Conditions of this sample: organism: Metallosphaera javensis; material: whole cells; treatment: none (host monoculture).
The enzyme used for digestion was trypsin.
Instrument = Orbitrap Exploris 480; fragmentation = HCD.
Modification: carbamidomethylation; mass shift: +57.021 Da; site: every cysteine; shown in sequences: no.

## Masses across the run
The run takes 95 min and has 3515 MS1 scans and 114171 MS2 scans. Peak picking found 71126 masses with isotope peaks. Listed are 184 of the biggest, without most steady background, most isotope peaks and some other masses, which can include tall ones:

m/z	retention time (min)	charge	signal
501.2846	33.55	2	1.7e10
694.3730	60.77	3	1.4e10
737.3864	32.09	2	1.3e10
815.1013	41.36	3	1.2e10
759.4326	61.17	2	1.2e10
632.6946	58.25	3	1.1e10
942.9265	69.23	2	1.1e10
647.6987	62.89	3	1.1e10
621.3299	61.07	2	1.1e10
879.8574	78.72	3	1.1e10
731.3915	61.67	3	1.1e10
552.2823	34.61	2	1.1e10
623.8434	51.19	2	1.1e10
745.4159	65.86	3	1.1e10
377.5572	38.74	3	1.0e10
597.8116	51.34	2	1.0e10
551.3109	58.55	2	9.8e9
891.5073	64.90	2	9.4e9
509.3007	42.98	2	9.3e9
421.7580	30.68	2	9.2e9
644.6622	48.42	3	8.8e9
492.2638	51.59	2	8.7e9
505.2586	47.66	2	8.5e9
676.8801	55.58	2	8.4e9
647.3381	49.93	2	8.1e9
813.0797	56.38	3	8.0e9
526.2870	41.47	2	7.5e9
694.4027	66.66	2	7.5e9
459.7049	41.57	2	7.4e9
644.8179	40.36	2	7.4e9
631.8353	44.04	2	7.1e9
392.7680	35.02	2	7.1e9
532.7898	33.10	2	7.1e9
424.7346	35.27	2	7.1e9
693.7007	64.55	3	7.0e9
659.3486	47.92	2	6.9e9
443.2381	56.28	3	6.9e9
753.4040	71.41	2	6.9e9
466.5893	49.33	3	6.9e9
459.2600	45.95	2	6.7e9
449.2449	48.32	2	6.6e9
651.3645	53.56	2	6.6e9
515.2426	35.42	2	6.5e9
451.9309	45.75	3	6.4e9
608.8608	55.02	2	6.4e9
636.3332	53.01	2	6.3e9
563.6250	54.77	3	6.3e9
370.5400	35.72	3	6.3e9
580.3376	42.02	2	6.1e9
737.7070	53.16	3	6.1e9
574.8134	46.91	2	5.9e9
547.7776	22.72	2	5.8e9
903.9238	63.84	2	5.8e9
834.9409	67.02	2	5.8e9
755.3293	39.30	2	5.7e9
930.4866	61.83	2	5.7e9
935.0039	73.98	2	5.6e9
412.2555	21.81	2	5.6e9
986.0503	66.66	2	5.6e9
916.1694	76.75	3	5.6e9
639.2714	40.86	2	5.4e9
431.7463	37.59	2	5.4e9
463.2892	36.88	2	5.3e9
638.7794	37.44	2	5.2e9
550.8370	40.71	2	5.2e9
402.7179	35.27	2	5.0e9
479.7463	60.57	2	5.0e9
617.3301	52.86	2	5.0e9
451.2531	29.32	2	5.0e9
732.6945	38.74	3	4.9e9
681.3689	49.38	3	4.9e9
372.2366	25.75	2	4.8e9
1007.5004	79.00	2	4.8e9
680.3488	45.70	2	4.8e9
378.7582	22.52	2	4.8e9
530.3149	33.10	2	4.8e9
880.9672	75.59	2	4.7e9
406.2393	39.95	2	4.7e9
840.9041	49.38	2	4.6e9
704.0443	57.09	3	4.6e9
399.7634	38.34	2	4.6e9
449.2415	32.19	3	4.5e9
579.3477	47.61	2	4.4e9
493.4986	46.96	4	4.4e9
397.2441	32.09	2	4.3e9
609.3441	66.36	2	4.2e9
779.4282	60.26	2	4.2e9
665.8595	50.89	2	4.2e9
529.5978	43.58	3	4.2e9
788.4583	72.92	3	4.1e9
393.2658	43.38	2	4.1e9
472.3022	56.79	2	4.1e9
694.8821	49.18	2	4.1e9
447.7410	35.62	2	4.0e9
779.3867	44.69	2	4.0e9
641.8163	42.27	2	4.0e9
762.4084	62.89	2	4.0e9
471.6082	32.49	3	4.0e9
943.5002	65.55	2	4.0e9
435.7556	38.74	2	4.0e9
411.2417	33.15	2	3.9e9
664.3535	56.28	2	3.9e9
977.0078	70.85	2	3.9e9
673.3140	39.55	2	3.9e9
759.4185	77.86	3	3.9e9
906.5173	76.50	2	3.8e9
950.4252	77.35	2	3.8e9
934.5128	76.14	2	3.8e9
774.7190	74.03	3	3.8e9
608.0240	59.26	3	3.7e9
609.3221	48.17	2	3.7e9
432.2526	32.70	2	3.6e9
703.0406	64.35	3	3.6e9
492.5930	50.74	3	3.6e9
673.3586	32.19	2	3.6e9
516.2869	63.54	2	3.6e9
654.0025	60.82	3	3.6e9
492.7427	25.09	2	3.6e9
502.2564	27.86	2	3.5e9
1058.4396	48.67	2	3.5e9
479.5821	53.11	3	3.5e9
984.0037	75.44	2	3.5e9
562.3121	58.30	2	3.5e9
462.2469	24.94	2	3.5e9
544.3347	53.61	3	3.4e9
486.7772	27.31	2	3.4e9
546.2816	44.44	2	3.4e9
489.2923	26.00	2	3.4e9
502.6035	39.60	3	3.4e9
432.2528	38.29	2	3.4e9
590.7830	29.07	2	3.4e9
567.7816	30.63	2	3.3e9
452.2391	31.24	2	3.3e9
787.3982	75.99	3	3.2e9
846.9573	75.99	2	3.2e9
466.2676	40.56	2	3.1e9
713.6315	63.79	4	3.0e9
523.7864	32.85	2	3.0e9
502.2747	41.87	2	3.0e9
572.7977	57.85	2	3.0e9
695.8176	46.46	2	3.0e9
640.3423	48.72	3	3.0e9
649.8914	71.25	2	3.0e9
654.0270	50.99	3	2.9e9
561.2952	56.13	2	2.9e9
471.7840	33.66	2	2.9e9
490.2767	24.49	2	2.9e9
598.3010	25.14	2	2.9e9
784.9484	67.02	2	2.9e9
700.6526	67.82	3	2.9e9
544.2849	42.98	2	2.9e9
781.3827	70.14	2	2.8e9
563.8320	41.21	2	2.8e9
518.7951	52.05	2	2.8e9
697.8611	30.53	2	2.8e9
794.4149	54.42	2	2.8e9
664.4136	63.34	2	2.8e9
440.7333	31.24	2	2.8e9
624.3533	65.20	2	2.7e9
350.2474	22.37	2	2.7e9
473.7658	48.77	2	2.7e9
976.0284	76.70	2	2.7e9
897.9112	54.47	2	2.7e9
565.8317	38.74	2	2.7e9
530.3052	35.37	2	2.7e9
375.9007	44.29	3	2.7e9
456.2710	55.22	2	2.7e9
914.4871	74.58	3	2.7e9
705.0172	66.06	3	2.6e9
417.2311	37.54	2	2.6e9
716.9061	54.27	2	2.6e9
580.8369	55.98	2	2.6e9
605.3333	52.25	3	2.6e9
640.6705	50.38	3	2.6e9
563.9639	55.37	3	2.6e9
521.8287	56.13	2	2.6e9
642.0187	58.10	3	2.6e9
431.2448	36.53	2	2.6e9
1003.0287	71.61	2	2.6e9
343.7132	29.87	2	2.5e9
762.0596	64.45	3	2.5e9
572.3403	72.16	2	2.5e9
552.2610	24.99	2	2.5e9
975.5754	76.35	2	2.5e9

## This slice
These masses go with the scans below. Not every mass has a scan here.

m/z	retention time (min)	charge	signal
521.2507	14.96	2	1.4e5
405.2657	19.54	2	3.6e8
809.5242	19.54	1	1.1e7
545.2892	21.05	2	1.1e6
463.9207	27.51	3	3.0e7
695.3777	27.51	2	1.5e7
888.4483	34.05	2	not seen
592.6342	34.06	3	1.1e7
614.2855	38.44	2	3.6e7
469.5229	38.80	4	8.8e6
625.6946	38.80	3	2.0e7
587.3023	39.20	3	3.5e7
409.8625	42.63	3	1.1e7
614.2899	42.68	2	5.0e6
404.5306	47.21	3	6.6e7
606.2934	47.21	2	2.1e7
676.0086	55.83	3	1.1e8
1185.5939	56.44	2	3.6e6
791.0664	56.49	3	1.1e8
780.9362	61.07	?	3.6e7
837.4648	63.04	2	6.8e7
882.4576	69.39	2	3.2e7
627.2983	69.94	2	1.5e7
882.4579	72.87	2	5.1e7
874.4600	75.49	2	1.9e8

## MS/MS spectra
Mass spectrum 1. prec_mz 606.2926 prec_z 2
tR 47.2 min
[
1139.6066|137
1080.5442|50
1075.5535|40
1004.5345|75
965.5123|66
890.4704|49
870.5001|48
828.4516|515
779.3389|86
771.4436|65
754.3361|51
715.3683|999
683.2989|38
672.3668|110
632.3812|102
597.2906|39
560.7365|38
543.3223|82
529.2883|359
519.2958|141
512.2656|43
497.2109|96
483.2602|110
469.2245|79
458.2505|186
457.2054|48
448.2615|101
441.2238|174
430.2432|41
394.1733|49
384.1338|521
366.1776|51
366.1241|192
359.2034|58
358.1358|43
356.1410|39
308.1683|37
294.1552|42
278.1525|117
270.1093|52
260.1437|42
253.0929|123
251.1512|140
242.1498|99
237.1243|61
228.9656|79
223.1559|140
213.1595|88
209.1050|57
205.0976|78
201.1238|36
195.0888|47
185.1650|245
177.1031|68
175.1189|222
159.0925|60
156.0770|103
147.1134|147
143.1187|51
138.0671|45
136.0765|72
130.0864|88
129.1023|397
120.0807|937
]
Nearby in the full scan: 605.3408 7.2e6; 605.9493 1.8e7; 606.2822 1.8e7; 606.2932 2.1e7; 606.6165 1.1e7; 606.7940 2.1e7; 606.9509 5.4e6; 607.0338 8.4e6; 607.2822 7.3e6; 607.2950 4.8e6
Ions assigned:
159.0925	immonium W
175.1189	y1
223.1559	HL-CO internal
251.1512	HL internal
253.0929	DH internal
356.1410	a3
366.1241	b3-H2O
366.1776	DHL internal
384.1338	b3
441.2238	y3-NH3
458.2505	y3
483.2602	y7 2+
512.2656	y4-NH3
529.2883	y4
597.2906	precursor-H2O 2+
683.2989	b5
715.3683	y5
754.3361	b6
828.4516	y6
965.5123	y7
1080.5442	y8
Possible peptides: {"MDHLWAPWR": 0.99}

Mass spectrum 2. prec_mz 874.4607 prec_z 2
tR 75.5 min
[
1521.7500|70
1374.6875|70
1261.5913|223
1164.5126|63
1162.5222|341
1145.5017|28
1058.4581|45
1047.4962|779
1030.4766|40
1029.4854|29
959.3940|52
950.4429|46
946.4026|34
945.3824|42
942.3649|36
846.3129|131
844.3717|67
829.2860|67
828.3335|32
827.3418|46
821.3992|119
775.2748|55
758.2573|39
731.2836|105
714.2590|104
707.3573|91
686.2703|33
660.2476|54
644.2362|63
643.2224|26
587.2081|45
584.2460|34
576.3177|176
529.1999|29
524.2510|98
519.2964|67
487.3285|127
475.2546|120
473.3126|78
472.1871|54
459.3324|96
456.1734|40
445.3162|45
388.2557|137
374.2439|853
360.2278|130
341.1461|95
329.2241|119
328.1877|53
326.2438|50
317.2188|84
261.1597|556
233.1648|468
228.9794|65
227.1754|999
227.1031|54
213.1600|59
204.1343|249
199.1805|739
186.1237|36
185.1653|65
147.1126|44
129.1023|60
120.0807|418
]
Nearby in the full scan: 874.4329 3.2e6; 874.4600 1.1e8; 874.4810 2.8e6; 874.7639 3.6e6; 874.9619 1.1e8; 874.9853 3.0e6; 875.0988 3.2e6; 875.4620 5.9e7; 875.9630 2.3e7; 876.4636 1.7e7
Ions assigned:
120.0807	immonium F
129.1023	y1-H2O
147.1126	y1
185.1653	LV-CO internal
186.1237	y2-H2O
199.1805	a2
204.1343	y2
213.1600	LV internal
227.1031	PE internal
227.1754	b2
233.1648	IF-CO internal
261.1597	IF internal
317.2188	y3
328.1877	LVD internal
341.1461	PEN internal
360.2278	FLV internal
374.2439	b3
388.2557	y4
456.1734	DPEN internal
459.3324	a4
472.1871	PENM internal
473.3126	IFLV internal
475.2546	FLVD internal
487.3285	b4
519.2964	y5
524.2510	y10 2+
576.3177	y6
660.2476	PENMGM internal
707.3573	y7
821.3992	y8
950.4429	y9
1029.4854	y10-H2O
1030.4766	y10-NH3
1047.4962	y10
1145.5017	y11-NH3
1162.5222	y11
1261.5913	y12
1374.6875	y13
1521.7500	y14
Possible peptides: {"IIFLVDPENMGMAIGK": 0.99}

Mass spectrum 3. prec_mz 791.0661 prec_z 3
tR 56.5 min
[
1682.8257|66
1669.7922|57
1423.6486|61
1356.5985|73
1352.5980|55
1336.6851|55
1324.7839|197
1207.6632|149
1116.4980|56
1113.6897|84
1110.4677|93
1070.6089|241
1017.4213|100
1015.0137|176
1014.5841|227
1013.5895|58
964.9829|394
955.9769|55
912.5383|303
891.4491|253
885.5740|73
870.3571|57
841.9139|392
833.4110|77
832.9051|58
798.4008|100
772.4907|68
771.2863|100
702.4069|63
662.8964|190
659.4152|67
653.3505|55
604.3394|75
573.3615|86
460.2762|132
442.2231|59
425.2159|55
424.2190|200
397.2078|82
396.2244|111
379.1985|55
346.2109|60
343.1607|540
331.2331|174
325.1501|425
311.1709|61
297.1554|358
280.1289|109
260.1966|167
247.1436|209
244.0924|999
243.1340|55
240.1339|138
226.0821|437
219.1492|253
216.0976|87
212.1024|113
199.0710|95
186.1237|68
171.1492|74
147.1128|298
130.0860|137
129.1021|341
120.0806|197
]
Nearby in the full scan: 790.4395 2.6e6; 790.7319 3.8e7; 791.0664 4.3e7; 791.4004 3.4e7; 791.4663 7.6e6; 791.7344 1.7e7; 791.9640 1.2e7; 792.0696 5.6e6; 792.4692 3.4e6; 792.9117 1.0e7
Ions assigned:
120.0806	immonium F
129.1021	y1-H2O
130.0860	y1-NH3
147.1128	y1
216.0976	a2
219.1492	VF-CO internal
226.0821	b2-H2O
243.1340	IE internal
244.0924	b2
247.1436	VF internal
260.1966	y2
325.1501	b3-H2O
331.2331	y3
343.1607	b3
346.2109	VVF internal
424.2190	b4-H2O
442.2231	b4
460.2762	y4
573.3615	y5
604.3394	y11 2+
653.3505	PIEIEA internal
702.4069	y6
798.4008	y15 2+
832.9051	y16-H2O 2+
833.4110	y16-NH3 2+
841.9139	y16 2+
891.4491	y17 2+
912.5383	y8
964.9829	y18 2+
1013.5895	y9
1014.5841	y9 iso1
1070.6089	y10
1207.6632	y11
1682.8257	y16
Possible peptides: {"ENVVFVSGSDEHGTPIEIEAIK as its M+1 isotope": 0.99}

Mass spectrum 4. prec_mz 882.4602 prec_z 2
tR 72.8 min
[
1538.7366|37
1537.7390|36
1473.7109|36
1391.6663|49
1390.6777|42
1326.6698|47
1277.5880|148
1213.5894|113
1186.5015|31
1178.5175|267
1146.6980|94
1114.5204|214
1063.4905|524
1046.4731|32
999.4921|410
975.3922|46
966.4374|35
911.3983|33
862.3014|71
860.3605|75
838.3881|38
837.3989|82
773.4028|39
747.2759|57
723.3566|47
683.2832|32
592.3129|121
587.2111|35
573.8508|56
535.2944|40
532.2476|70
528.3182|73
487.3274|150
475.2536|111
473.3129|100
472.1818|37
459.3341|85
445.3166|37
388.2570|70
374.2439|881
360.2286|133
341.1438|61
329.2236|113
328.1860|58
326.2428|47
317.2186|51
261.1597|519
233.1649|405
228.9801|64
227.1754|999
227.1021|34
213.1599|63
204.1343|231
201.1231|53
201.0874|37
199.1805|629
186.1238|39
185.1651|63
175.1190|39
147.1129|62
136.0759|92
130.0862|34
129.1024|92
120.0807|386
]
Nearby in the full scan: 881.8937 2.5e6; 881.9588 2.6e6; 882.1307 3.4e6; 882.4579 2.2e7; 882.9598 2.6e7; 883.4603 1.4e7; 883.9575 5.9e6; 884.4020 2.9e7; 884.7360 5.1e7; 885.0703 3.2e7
Compared with scan 2, the neutral mass is about 16.00 Da heavier. Recurring here: scan 2's b2, b3, b4, y1, y2, y3 and y4. Moved by the same mass: scan 2's y5 to 535.2944, y6 to 592.3129, y7 to 723.3566, y8 to 837.3989, y9 to 966.4374.
Ions assigned:
120.0807	immonium F
129.1024	y1-H2O
130.0862	y1-NH3
147.1129	y1
185.1651	LV-CO internal
186.1238	y2-H2O
199.1805	a2
204.1343	y2
213.1599	LV internal
227.1021	PE internal
227.1754	b2
233.1649	IF-CO internal
261.1597	IF internal
317.2186	y3
328.1860	LVD internal
341.1438	PEN internal
360.2286	FLV internal
374.2439	b3
388.2570	y4
459.3341	a4
473.3129	IFLV internal
475.2536	FLVD internal
487.3274	b4
528.3182	y6-CH4SO
532.2476	y10 2+
535.2944	y5
592.3129	y6
723.3566	y7
773.4028	y8-CH4SO
837.3989	y8
966.4374	y9
999.4921	y10-CH4SO
1046.4731	y10-NH3
1063.4905	y10
1114.5204	y11-CH4SO
1178.5175	y11
1213.5894	y12-CH4SO
1277.5880	y12
1326.6698	y13-CH4SO
1390.6777	y13
1537.7390	y14
1538.7366	y14 iso1
Possible peptides: {"IIFLVDPENMGM(+15.99)AIGK": 0.99}

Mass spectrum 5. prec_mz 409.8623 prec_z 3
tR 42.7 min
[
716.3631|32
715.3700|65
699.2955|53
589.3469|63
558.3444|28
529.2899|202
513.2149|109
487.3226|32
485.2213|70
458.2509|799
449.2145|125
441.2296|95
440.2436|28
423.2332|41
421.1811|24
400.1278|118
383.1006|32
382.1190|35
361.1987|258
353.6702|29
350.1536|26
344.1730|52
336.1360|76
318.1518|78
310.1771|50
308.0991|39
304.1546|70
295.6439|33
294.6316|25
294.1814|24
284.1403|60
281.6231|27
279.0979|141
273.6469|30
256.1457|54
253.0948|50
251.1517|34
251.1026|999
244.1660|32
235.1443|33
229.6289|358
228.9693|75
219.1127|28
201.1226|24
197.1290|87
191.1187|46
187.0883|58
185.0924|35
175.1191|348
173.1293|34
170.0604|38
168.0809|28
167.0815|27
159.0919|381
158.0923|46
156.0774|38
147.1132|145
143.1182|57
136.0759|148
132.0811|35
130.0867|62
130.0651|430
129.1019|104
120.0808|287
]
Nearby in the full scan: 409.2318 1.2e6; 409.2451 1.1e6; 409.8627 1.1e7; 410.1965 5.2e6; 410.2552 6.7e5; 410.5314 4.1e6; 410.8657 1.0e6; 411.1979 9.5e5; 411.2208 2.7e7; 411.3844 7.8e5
Against scan 1, this peptide measures about 15.99 Da heavier. Recurring here: scan 1's y1, y3, y4 and y5. Moved by the same mass: that scan's b3 to 400.1278, b5 to 699.2955.
Ions assigned:
158.0923	y1-NH3
159.0919	immonium W
175.1191	y1
229.6289	y3 2+
251.1517	HL internal
253.0948	DH internal
256.1457	PW-CO internal
284.1403	PW internal
344.1730	y2-NH3
350.1536	b5 2+
361.1987	y2
382.1190	b3-H2O
400.1278	b3
440.2436	y3-H2O
441.2296	y3-NH3
449.2145	b4-CH4SO
458.2509	y3
485.2213	a4
513.2149	b4
529.2899	y4
699.2955	b5
715.3700	y5
Possible peptides: {"M(+15.99)DHLWAPWR": 0.99}

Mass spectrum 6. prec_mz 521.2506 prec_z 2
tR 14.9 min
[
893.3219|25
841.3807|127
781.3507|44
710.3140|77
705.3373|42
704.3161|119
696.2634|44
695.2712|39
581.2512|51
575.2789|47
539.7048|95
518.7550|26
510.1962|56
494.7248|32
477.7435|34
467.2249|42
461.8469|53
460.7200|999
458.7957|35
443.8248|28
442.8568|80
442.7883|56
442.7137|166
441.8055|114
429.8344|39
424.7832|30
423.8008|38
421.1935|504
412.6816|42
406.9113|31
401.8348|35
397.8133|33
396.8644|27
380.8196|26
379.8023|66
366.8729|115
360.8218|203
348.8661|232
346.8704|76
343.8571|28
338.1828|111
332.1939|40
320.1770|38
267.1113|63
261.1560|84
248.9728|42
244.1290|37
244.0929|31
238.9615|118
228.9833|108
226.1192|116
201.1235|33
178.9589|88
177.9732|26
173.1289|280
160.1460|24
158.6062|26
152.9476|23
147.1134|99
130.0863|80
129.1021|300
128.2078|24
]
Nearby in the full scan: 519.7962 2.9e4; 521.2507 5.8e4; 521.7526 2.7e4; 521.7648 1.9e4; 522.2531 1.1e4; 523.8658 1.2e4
Ions assigned:
129.1021	y1-H2O
130.0863	y1-NH3
147.1134	y1
173.1289	a2
201.1235	b2
244.1290	y2-NH3
261.1560	y2
332.1939	y3
338.1828	b3
412.6816	y7-NH3 2+
421.1935	y7 2+
467.2249	b4
510.1962	HENE internal
575.2789	y5
704.3161	y6
710.3140	b6
781.3507	b7
841.3807	y7
Possible peptides: {"SLHENEANK": 0.99}

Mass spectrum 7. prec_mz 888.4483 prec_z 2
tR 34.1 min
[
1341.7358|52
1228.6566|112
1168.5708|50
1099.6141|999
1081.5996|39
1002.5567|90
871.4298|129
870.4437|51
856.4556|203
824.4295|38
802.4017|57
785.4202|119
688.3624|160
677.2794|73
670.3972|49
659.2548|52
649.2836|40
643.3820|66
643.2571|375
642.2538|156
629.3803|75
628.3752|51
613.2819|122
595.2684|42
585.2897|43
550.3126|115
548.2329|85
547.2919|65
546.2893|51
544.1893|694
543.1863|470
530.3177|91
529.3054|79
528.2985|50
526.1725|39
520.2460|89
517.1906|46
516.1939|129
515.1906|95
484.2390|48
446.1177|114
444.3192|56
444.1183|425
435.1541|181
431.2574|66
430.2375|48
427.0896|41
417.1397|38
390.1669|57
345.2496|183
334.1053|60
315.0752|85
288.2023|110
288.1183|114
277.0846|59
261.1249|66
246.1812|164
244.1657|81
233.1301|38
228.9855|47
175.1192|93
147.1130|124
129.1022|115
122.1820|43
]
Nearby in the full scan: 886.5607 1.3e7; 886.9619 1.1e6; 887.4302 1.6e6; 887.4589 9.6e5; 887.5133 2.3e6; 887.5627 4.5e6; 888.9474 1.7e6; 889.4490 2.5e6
Ions assigned:
129.1022	y1-H2O
147.1130	y1
244.1657	y2
288.1183	b3
334.1053	GEM(+15.99) internal
390.1669	EM(+15.99)L internal
417.1397	b4-H2O
435.1541	b4
484.2390	b5-CH4SO
520.2460	a5
548.2329	b5
550.3126	y10 2+
613.2819	b6-CH4SO
643.3820	y6
649.2836	a6
677.2794	b6
688.3624	PYVAK(+14.02)D internal
1002.5567	y9
1081.5996	y10-H2O
1099.6141	y10
1228.6566	y11
1341.7358	y12
Possible peptides: {"TGEM(+15.99)LEPPYVAK(+14.02)DAPK": 0.75, "TGEM(+15.99)LEPPYVAKD(+14.02)APK": 0.10, "another sequence or form": 0.15}

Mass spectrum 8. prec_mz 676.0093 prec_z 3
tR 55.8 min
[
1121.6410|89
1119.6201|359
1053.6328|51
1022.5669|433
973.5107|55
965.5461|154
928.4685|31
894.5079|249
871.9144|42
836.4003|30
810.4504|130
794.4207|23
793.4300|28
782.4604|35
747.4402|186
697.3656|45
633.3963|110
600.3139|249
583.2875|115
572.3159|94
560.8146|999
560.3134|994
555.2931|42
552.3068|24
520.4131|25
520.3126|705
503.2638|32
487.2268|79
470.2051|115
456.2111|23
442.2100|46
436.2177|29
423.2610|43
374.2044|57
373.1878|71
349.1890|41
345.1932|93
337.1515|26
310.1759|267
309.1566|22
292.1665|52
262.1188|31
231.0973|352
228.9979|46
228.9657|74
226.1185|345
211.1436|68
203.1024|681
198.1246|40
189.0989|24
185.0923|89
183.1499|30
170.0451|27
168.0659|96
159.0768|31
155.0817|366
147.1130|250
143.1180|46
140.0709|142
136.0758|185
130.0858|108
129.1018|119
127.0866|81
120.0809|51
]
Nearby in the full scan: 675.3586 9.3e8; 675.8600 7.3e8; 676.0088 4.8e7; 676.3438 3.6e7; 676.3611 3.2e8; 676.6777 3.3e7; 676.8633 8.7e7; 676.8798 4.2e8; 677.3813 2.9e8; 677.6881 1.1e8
Ions assigned: no ion series assigned
Possible peptides: unknown
Several fragments fit a peptide of similar m/z: TEPGAFNLPLYK [z=2] - y1 147.1130, b2 231.0973, y2 310.1759, y3 423.2610, b5 456.2111, y4 520.3126, y5 633.3963, y6 747.4402, y7 894.5079, y8 965.5461, y9 1022.5669, y10 1119.6201

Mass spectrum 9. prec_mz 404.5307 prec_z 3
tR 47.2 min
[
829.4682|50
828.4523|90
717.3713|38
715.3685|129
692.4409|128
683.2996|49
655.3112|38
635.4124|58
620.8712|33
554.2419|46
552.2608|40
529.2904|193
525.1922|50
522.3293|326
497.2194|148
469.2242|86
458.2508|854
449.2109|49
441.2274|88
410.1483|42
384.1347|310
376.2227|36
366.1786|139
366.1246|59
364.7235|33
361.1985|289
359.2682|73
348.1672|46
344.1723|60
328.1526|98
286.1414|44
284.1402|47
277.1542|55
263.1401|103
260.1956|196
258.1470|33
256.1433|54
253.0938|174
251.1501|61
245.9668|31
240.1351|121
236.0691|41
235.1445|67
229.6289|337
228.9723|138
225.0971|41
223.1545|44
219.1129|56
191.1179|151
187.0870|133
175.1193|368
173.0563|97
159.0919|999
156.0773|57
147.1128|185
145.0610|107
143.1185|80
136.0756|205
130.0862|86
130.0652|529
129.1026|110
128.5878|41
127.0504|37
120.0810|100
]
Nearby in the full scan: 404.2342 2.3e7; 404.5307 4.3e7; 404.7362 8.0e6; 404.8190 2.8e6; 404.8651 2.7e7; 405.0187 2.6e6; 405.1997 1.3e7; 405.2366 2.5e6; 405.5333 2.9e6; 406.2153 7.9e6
Same neutral mass as scan 1, at another charge and at about the same time. The peaks in common include scan 1's b3, b5, y1, y3, y4, y5 and y6.
Ions assigned:
159.0919	immonium W
175.1193	y1
223.1545	HL-CO internal
225.0971	DH-CO internal
229.6289	y3 2+
251.1501	HL internal
253.0938	DH internal
256.1433	PW-CO internal
284.1402	PW internal
344.1723	y2-NH3
361.1985	y2
366.1246	b3-H2O
366.1786	DHL internal
384.1347	b3
441.2274	y3-NH3
458.2508	y3
469.2242	a4
497.2194	b4
529.2904	y4
552.2608	DHLW internal
683.2996	b5
715.3685	y5
828.4523	y6
Possible peptides: {"MDHLWAPWR": 0.99}

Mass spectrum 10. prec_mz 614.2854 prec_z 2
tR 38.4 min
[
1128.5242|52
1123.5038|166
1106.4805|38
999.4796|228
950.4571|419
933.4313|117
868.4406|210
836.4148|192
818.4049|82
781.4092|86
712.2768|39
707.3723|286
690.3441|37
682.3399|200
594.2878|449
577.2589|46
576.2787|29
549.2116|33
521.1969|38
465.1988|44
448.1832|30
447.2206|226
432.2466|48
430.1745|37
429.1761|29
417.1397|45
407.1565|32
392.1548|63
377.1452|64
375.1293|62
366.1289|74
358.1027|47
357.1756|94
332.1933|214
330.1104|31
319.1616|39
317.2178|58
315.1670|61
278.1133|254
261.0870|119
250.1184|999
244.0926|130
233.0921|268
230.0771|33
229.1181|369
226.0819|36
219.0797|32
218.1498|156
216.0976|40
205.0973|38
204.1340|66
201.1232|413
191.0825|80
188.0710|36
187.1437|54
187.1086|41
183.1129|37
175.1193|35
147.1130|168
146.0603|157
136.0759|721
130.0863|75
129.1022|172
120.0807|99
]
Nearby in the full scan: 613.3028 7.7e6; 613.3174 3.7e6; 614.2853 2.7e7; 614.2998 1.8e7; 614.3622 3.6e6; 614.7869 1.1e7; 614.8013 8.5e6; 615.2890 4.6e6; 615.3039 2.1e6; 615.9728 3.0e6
Ions assigned:
120.0807	immonium F
129.1022	y1-H2O
130.0863	y1-NH3
136.0759	immonium Y
147.1130	y1
201.1232	y2-NH3
216.0976	NE-CO internal
218.1498	y2
226.0819	NE-H2O internal
230.0771	DN internal
244.0926	NE internal
250.1184	a2
261.0870	b2-NH3
278.1133	b2
315.1670	y3-NH3
332.1933	y3
357.1756	NEL internal
375.1293	b3-NH3
377.1452	FDN internal
392.1548	b3
407.1565	YNE internal
447.2206	y4
448.1832	FDNA internal
521.1969	b4
576.2787	y5-H2O
577.2589	y5-NH3
594.2878	y5
690.3441	y6-NH3
707.3723	y6
818.4049	y7-H2O
836.4148	y7
933.4313	y8-NH3
950.4571	y8
Possible peptides: {"NYNELFDNAK": 0.99}

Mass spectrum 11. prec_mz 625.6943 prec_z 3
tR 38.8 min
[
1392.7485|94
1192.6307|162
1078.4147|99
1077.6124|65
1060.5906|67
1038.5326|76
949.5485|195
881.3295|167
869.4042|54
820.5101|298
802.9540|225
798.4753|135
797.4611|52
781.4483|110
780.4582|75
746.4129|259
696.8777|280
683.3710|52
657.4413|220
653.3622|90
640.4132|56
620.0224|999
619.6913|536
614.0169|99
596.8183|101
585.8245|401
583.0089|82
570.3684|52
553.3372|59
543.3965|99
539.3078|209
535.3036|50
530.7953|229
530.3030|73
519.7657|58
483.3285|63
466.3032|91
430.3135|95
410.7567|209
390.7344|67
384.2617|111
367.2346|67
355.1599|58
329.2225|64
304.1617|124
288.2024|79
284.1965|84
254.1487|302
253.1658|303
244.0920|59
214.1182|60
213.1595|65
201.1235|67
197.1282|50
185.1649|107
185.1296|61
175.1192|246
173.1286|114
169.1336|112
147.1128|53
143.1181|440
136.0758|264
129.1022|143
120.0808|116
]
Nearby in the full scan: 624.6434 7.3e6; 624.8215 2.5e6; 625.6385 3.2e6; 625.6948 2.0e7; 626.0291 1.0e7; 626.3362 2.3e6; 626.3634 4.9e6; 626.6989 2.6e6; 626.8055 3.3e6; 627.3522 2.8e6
Ions assigned:
136.0758	immonium Y
173.1286	SI-CO internal
175.1192	y1
185.1649	IV-CO internal
201.1235	SI internal
213.1595	IV internal
244.0920	DQ internal
253.1658	b2-H2O
254.1487	b2-NH3
288.2024	y2
329.2225	y5 2+
367.2346	b3-NH3
384.2617	b3
390.7344	b7-H2O 2+
410.7567	y6 2+
430.3135	y3
466.3032	b4-NH3
483.3285	b4
530.3030	y8-H2O 2+
530.7953	y8-NH3 2+
539.3078	y8 2+
543.3965	y4
553.3372	b5-NH3
570.3684	b5
583.0089	y14 3+
596.8183	y9 2+
619.6913	precursor-H2O 3+
620.0224	precursor-NH3 3+
640.4132	y5-NH3
653.3622	y10 2+
657.4413	y5
696.8777	y11 2+
746.4129	y12 2+
780.4582	b7-H2O
781.4483	b7-NH3
798.4753	b7
802.9540	y13 2+
820.5101	y6
949.5485	y7
1060.5906	y8-NH3
1077.6124	y8
1192.6307	y9
1392.7485	y11
Possible peptides: {"QK(+14.02)IVSIDQEYNLK(+14.02)LR": 0.90}

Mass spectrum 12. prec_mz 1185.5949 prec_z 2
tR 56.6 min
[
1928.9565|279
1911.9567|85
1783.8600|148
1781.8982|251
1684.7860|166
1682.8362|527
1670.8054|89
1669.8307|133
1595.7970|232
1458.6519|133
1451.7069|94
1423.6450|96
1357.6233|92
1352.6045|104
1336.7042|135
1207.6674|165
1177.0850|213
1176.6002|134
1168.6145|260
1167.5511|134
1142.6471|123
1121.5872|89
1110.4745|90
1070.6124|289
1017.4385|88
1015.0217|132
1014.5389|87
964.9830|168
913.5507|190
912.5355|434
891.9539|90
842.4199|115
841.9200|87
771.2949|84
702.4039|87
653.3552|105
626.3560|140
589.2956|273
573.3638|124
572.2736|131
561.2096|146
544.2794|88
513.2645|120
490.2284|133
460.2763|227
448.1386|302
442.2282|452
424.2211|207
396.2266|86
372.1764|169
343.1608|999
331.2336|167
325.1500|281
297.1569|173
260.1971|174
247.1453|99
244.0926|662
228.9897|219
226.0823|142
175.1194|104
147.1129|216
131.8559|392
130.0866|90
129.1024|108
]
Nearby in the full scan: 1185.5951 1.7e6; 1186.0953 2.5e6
Ions assigned:
129.1024	y1-H2O
130.0866	y1-NH3
147.1129	y1
226.0823	b2-H2O
244.0926	b2
247.1453	VF internal
260.1971	y2
325.1500	b3-H2O
331.2336	y3
343.1608	b3
372.1764	EIE internal
424.2211	b4-H2O
442.2282	b4
460.2763	y4
572.2736	b5-NH3
573.3638	y5
589.2956	b5
653.3552	PIEIEA internal
702.4039	y6
841.9200	y16 2+
842.4199	y16 2+ iso1
912.5355	y8
964.9830	y18 2+
1017.4385	b10-NH3
1070.6124	y10
1176.6002	precursor-H2O 2+
1177.0850	precursor-NH3 2+
1207.6674	y11
1336.7042	y12
1458.6519	b14
1595.7970	y15
1682.8362	y16
1781.8982	y17
1911.9567	y18-NH3
1928.9565	y18
Possible peptides: {"ENVVFVSGSDEHGTPIEIEAIK": 0.99}

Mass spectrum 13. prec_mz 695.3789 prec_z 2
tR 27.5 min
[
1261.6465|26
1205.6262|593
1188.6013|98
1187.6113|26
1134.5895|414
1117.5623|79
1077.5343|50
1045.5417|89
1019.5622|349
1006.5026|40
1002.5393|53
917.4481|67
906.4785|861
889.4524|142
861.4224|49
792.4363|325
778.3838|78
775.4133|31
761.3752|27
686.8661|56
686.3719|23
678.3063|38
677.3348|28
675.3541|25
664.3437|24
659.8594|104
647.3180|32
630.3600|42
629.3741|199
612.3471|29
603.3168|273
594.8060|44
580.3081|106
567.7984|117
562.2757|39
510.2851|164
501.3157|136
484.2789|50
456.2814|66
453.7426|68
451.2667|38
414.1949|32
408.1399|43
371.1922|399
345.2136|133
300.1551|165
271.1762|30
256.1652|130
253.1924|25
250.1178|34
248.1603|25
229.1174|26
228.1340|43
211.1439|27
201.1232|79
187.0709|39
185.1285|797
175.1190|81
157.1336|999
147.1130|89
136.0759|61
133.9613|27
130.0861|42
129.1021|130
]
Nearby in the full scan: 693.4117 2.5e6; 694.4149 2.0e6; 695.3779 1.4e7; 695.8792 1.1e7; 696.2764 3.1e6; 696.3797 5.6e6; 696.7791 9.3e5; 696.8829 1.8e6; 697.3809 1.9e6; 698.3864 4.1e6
Ions assigned:
129.1021	y1-H2O
130.0861	y1-NH3
136.0759	immonium Y
147.1130	y1
157.1336	a2
185.1285	b2
187.0709	AD internal
201.1232	DI-CO internal
228.1340	IN internal
229.1174	DI internal
248.1603	y2
256.1652	b3
300.1551	LAD internal
345.2136	y3
371.1922	b4
414.1949	ADIN internal
453.7426	y7 2+
456.2814	a5
484.2789	b5
501.3157	y4
510.2851	y8 2+
562.2757	NYQR internal
567.7984	y9 2+
580.3081	b6-H2O
594.8060	y10-NH3 2+
603.3168	y10 2+
612.3471	y5-NH3
629.3741	y5
659.8594	y11 2+
686.3719	precursor-H2O 2+
686.8661	precursor-NH3 2+
761.3752	b7
775.4133	y6-NH3
792.4363	y6
906.4785	y7
1002.5393	y8-NH3
1019.5622	y8
1045.5417	b9
1117.5623	y9-NH3
1134.5895	y9
1187.6113	y10-H2O
1188.6013	y10-NH3
1205.6262	y10
Possible peptides: {"ALADINYQRPTK": 0.99}

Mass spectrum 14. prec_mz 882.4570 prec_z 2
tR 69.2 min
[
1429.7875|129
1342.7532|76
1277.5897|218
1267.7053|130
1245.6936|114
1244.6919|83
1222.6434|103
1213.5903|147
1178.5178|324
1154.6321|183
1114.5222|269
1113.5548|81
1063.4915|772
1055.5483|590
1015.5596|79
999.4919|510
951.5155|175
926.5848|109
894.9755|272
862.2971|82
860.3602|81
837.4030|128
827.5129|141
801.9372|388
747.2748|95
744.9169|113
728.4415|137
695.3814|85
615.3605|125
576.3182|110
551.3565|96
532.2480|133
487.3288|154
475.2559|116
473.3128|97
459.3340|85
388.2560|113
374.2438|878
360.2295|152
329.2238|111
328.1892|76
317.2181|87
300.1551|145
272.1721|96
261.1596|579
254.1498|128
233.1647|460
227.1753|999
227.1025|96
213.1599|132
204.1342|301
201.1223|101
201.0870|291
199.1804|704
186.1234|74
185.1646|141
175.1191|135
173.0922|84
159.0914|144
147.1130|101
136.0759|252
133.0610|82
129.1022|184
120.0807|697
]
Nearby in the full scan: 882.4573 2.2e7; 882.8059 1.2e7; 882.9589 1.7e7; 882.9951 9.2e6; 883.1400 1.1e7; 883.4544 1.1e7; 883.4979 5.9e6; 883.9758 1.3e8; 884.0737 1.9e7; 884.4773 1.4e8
The same precursor as scan 4, but 4 min earlier. A modification may sit on another residue here, which would move the fragments between the two sites. The peaks in common include that scan's y2, y3, y4, y8, y10, y10 2+, y11 and y12.
Ions assigned:
120.0807	immonium F
129.1022	y1-H2O
147.1130	y1
185.1646	LV-CO internal
186.1234	y2-H2O
199.1804	a2
204.1342	y2
213.1599	LV internal
227.1025	PE internal
227.1753	b2
233.1647	IF-CO internal
261.1596	IF internal
317.2181	y3
328.1892	LVD internal
360.2295	FLV internal
374.2438	b3
388.2560	y4
459.3340	a4
473.3128	IFLV internal
475.2559	FLVD internal
487.3288	b4
532.2480	y10 2+
576.3182	y6
837.4030	y8
999.4919	y10-CH4SO
1063.4915	y10
1114.5222	y11-CH4SO
1178.5178	y11
1213.5903	y12-CH4SO
1277.5897	y12
Possible peptides: {"IIFLVDPENM(+15.99)GMAIGK": 0.95}

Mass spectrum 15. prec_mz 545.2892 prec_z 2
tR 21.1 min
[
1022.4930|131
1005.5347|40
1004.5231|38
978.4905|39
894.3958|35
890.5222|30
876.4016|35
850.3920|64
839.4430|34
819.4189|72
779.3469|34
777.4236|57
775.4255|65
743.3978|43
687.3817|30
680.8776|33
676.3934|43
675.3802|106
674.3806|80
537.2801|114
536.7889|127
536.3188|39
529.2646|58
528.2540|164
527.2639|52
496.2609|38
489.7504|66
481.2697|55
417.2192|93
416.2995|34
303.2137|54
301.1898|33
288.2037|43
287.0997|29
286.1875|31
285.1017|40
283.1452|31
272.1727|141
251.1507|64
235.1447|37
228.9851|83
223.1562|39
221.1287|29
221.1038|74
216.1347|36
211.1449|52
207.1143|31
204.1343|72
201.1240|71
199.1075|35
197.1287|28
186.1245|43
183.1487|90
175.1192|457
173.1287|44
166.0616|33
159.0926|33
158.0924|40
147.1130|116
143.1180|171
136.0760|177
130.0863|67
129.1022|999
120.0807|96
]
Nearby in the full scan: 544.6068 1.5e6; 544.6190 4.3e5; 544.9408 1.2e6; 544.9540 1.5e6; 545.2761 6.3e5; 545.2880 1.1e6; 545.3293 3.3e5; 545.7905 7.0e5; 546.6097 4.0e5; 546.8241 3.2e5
Ions assigned: no ion series assigned
Possible peptides: no reliable match

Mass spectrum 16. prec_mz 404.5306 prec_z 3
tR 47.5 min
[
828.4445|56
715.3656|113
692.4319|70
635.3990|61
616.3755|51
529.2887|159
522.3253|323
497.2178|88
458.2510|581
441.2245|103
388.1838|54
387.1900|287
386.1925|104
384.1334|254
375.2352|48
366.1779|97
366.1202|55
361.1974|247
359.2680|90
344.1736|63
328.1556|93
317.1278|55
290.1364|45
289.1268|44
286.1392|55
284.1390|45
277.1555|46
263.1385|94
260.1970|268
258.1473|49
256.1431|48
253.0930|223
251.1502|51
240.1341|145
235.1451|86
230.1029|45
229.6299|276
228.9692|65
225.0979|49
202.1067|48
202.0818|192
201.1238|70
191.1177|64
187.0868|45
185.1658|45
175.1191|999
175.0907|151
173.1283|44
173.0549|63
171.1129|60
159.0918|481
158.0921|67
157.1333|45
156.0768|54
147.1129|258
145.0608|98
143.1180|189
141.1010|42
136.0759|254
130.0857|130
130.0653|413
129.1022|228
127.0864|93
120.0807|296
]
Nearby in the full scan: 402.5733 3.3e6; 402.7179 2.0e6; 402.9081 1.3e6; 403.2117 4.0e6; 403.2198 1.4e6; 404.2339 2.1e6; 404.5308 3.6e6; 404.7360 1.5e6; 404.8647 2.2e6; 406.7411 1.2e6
Same precursor as scan 9 and at about the same time. The peaks in common include that scan's b4, y1, y2, y3, y3 2+, y4, y5 and y6.
Ions assigned:
158.0921	y1-NH3
159.0918	immonium W
175.1191	y1
229.6299	y3 2+
344.1736	y2-NH3
361.1974	y2
366.1202	b3-H2O
366.1779	DHL internal
384.1334	b3
441.2245	y3-NH3
458.2510	y3
497.2178	b4
529.2887	y4
715.3656	y5
828.4445	y6
Possible peptides: {"MDHLWAPWR": 0.99}

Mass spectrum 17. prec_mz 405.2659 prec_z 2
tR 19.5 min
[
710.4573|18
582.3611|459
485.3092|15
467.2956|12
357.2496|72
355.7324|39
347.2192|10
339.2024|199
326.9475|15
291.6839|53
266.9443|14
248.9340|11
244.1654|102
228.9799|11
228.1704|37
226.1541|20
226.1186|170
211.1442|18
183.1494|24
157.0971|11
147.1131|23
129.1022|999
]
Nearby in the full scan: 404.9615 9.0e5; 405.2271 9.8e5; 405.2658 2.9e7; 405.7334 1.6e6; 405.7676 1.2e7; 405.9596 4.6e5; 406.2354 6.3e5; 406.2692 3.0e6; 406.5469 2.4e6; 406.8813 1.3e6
Ions assigned:
129.1022	y1-H2O
147.1131	y1
211.1442	b2-NH3
226.1541	y2-H2O
228.1704	b2
244.1654	y2
291.6839	y5 2+
339.2024	PQI internal
347.2192	y6-NH3 2+
355.7324	y6 2+
357.2496	y3
467.2956	y4-H2O
485.3092	y4
582.3611	y5
710.4573	y6
Possible peptides: {"VKPQIPK": 0.98}

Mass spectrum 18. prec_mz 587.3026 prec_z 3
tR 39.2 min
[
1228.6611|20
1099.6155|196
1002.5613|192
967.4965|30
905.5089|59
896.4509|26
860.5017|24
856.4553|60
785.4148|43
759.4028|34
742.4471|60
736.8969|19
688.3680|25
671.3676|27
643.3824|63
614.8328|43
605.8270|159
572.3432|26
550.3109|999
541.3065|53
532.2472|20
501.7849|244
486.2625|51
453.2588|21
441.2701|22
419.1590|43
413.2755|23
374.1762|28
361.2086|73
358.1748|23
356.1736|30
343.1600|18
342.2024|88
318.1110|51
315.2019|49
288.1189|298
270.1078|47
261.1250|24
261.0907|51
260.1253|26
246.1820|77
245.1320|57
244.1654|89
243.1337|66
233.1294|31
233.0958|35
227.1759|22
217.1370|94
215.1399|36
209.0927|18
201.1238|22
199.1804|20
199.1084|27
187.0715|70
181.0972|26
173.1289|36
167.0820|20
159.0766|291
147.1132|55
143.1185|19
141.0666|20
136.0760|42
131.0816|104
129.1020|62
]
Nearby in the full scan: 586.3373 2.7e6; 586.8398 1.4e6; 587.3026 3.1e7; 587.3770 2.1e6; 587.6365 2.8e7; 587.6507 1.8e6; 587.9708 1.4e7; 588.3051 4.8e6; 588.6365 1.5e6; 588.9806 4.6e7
Ions assigned:
129.1020	y1-H2O
131.0816	a2
136.0760	immonium Y
141.0666	b2-H2O
147.1132	y1
159.0766	b2
187.0715	GE internal
215.1399	LE-CO internal
217.1370	ML-CO internal
233.0958	EM-CO internal
233.1294	PY-CO internal
243.1337	LE internal
244.1654	y2
245.1320	ML internal
260.1253	a3
261.0907	EM internal
261.1250	PY internal
270.1078	b3-H2O
288.1189	b3
315.2019	y3
318.1110	GEM internal
358.1748	PPY internal
374.1762	EML internal
419.1590	b4
453.2588	y8 2+
501.7849	y9 2+
532.2472	b5
541.3065	y10-H2O 2+
550.3109	y10 2+
572.3432	y5
605.8270	y11-H2O 2+
614.8328	y11 2+
643.3824	y6
688.3680	PYVAK(+14.02)D internal
736.8969	y13 2+
742.4471	y7
905.5089	y8
1002.5613	y9
1099.6155	y10
1228.6611	y11
Possible peptides: {"TGEMLEPPYVAK(+14.02)DAPK": 0.55, "TGEMLEPPYVAKD(+14.02)APK": 0.35}

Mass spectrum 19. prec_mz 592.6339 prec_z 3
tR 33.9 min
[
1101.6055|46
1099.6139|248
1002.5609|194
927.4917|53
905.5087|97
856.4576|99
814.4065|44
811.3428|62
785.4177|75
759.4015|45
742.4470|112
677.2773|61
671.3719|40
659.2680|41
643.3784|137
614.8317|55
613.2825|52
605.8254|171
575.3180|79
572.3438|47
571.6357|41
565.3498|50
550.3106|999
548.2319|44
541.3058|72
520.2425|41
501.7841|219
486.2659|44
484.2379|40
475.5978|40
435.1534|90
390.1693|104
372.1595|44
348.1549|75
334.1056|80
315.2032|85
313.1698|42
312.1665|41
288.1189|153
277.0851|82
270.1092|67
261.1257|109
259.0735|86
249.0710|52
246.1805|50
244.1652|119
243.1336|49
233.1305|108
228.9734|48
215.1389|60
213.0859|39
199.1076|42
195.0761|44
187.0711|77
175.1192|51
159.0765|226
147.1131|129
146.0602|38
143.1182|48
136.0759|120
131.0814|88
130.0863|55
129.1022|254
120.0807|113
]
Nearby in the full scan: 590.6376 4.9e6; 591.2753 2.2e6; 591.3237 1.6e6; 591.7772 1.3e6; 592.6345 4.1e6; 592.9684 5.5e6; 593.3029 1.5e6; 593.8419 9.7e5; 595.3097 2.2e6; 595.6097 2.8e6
Ions assigned:
129.1022	y1-H2O
130.0863	y1-NH3
131.0814	a2
136.0759	immonium Y
147.1131	y1
159.0765	b2
187.0711	GE internal
215.1389	LE-CO internal
233.1305	M(+15.99)L-CO internal
243.1336	LE internal
244.1652	y2
259.0735	EM(+15.99)-H2O internal
261.1257	M(+15.99)L internal
270.1092	b3-H2O
277.0851	EM(+15.99) internal
288.1189	b3
315.2032	y3
334.1056	GEM(+15.99) internal
372.1595	EM(+15.99)L-H2O internal
390.1693	EM(+15.99)L internal
435.1534	b4
484.2379	b5-CH4SO
501.7841	y9 2+
520.2425	a5
541.3058	y10-H2O 2+
548.2319	b5
550.3106	y10 2+
572.3438	y5
605.8254	y11-H2O 2+
613.2825	b6-CH4SO
614.8317	y11 2+
643.3784	y6
659.2680	b6-H2O
671.3719	y12 2+
677.2773	b6
742.4470	y7
905.5087	y8
1002.5609	y9
1099.6139	y10
Possible peptides: {"TGEM(+15.99)LEPPYVAK(+14.02)DAPK": 0.55, "TGEM(+15.99)LEPPYVAKD(+14.02)APK": 0.35}

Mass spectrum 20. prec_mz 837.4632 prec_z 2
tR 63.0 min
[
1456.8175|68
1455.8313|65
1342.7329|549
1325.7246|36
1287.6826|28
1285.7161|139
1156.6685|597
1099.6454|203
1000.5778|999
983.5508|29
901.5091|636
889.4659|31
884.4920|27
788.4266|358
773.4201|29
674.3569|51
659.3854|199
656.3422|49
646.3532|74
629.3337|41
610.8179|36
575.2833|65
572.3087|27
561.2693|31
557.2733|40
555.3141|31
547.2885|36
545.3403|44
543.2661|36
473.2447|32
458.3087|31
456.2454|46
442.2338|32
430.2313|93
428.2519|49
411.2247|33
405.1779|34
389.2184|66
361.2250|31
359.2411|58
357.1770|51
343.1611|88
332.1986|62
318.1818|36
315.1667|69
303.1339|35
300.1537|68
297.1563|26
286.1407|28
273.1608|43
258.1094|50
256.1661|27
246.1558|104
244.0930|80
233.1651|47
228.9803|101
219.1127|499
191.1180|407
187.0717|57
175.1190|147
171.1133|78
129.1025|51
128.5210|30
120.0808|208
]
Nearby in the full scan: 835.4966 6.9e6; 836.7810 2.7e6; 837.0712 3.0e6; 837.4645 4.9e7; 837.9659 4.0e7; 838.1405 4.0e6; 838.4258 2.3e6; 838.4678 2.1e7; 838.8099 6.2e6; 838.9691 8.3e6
Ions assigned:
120.0808	immonium F
171.1133	IG internal
175.1190	y1
187.0717	GE internal
191.1180	a2
219.1127	b2
244.0930	EN internal
246.1558	y2
256.1661	GVV internal
286.1407	EGV internal
300.1537	IGE internal
318.1818	FIG internal
332.1986	b3
343.1611	GEGV internal
357.1770	IEN internal
359.2411	y3
361.2250	a4
389.2184	b4
456.2454	VIEN internal
458.3087	y4
545.3403	y5
547.2885	a6
557.2733	b6-H2O
575.2833	b6
646.3532	a7
656.3422	b7-H2O
659.3854	y6
674.3569	b7
773.4201	b8
788.4266	y7
884.4920	y8-NH3
901.5091	y8
983.5508	y9-NH3
1000.5778	y9
1099.6454	y10
1156.6685	y11
1285.7161	y12
1342.7329	y13
Possible peptides: {"AFIGEGVVIENSVIAR": 0.99}

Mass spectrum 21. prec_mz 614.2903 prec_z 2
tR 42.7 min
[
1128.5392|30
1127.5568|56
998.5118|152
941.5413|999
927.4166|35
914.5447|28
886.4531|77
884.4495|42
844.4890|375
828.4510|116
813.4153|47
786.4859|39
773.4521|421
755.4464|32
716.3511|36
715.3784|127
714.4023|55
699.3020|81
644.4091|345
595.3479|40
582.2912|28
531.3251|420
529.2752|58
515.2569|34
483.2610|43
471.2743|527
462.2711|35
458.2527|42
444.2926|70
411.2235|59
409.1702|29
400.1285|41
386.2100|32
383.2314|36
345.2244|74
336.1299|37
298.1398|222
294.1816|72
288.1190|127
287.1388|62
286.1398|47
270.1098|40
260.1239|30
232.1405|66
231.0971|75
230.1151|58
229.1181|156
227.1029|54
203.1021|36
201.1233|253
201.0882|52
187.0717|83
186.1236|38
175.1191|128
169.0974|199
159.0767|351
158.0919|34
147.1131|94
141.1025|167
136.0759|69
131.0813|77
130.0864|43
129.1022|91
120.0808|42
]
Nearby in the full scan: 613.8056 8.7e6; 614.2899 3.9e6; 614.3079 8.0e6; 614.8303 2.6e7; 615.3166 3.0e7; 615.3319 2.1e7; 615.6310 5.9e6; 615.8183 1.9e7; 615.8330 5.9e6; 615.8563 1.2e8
Same neutral mass as scan 5, at another charge and at about the same time. Recurring here: scan 5's b3, b5, y1, y3 and y5.
Ions assigned:
158.0919	y1-NH3
175.1191	y1
336.1299	b3-CH4SO
400.1285	b3
458.2527	y3
483.2610	y7 2+
582.2912	precursor-CH4SO 2+
699.3020	b5
715.3784	y5
828.4510	y6
Possible peptides: {"M(+15.99)DHLWAPWR": 0.90}
Probable co-eluting peptide: TGEPAEISVLGR [z=2] - b2 159.0767, y2 232.1405, b3 288.1190, y3 345.2244, y4 444.2926, y5 531.3251, y6 644.4091, y7 773.4521, y8 844.4890, y9 941.5413

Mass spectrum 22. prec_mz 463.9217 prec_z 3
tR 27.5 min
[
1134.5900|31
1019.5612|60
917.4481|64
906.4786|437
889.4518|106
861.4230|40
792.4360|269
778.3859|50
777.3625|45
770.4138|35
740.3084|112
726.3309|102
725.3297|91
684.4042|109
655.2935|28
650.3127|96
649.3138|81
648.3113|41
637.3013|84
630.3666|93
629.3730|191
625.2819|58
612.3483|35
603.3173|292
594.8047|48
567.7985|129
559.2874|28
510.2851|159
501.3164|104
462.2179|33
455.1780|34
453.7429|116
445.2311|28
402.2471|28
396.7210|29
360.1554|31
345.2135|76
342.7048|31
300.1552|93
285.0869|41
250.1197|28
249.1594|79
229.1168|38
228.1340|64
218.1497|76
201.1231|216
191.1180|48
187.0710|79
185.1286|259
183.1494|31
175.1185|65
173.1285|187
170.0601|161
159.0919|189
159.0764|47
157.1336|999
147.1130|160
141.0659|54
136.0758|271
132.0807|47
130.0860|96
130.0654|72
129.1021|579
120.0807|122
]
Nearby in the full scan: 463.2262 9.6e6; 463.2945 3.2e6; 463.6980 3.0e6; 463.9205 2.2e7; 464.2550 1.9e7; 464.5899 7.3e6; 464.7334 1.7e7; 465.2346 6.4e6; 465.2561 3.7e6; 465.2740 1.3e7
Same neutral mass as scan 13, at another charge and at about the same time. Recurring here: scan 13's y6, y7, y7 2+, y8, y8 2+, y9, y9 2+ and y10 2+.
Ions assigned:
129.1021	y1-H2O
130.0860	y1-NH3
136.0758	immonium Y
147.1130	y1
157.1336	a2
159.0764	AD-CO internal
185.1286	b2
187.0710	AD internal
201.1231	DI-CO internal
228.1340	IN internal
229.1168	DI internal
300.1552	LAD internal
345.2135	y3
396.7210	y6 2+
445.2311	y7-NH3 2+
453.7429	y7 2+
501.3164	y4
510.2851	y8 2+
559.2874	y9-NH3 2+
567.7985	y9 2+
594.8047	y10-NH3 2+
603.3173	y10 2+
612.3483	y5-NH3
629.3730	y5
792.4360	y6
906.4786	y7
1019.5612	y8
1134.5900	y9
Possible peptides: {"ALADINYQRPTK": 0.99}

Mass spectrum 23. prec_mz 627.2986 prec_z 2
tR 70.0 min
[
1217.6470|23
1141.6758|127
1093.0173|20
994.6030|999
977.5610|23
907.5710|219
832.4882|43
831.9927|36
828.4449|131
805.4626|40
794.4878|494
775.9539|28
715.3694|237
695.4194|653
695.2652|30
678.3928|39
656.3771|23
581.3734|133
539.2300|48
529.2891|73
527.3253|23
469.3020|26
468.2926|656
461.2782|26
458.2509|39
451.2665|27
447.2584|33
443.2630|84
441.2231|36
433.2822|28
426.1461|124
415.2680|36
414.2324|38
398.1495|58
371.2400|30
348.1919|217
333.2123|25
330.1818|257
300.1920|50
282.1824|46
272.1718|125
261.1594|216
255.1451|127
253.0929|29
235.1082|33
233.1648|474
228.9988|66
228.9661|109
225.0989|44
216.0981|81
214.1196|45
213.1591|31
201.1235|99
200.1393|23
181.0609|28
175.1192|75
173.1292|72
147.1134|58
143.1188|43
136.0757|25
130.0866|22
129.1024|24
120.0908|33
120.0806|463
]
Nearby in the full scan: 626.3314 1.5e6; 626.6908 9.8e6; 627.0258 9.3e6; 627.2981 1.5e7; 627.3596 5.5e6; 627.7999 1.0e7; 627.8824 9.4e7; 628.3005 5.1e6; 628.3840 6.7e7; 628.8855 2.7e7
Against scan 1, the neutral mass is about 42.01 Da heavier. The peaks in common include scan 1's y1, y3, y4, y5 and y6. Moved by the same mass: scan 1's b3 to 426.1461.
Ions assigned:
175.1192	y1
398.1495	a3
426.1461	b3
441.2231	y3-NH3
458.2509	y3
529.2891	y4
539.2300	b4
715.3694	y5
828.4449	y6
Possible peptides: {"(+42.01)-MDHLWAPWR": 0.65, "(+42.01)-MDHLWAWPR": 0.25}
Probable co-eluting peptide: LFSLVNIPVPR [z=2] - b2 261.1594, y2 272.1718, b3 348.1919, y3 371.2400, b4 461.2782, y4 468.2926, y6 695.4194, y7 794.4878, y8 907.5710, y9 994.6030, y10 1141.6758

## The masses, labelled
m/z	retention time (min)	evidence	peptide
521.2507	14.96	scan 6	SLHENEANK
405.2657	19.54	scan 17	VKPQIPK
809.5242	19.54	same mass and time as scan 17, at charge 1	VKPQIPK
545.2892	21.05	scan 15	unassigned
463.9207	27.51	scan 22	ALADINYQRPTK
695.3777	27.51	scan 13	ALADINYQRPTK
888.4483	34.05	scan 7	TGEM(+15.99)LEPPYVAK(+14.02)DAPK (site uncertain)
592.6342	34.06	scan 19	TGEM(+15.99)LEPPYVAK(+14.02)DAPK (site uncertain)
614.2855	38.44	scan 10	NYNELFDNAK
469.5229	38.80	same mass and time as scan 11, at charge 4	QK(+14.02)IVSIDQEYNLK(+14.02)LR
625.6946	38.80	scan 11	QK(+14.02)IVSIDQEYNLK(+14.02)LR
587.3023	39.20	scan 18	TGEMLEPPYVAK(+14.02)DAPK (site uncertain)
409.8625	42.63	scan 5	M(+15.99)DHLWAPWR
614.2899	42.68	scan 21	M(+15.99)DHLWAPWR
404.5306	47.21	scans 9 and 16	MDHLWAPWR
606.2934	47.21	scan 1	MDHLWAPWR
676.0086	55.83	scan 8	unassigned
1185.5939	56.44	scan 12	ENVVFVSGSDEHGTPIEIEAIK
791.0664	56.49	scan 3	ENVVFVSGSDEHGTPIEIEAIK as its M+1 isotope
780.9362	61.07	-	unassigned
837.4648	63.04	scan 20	AFIGEGVVIENSVIAR
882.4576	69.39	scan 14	IIFLVDPENM(+15.99)GMAIGK
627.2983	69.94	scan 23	(+42.01)-MDHLWAPWR (uncertain)
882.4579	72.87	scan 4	IIFLVDPENMGM(+15.99)AIGK
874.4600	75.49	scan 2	IIFLVDPENMGMAIGK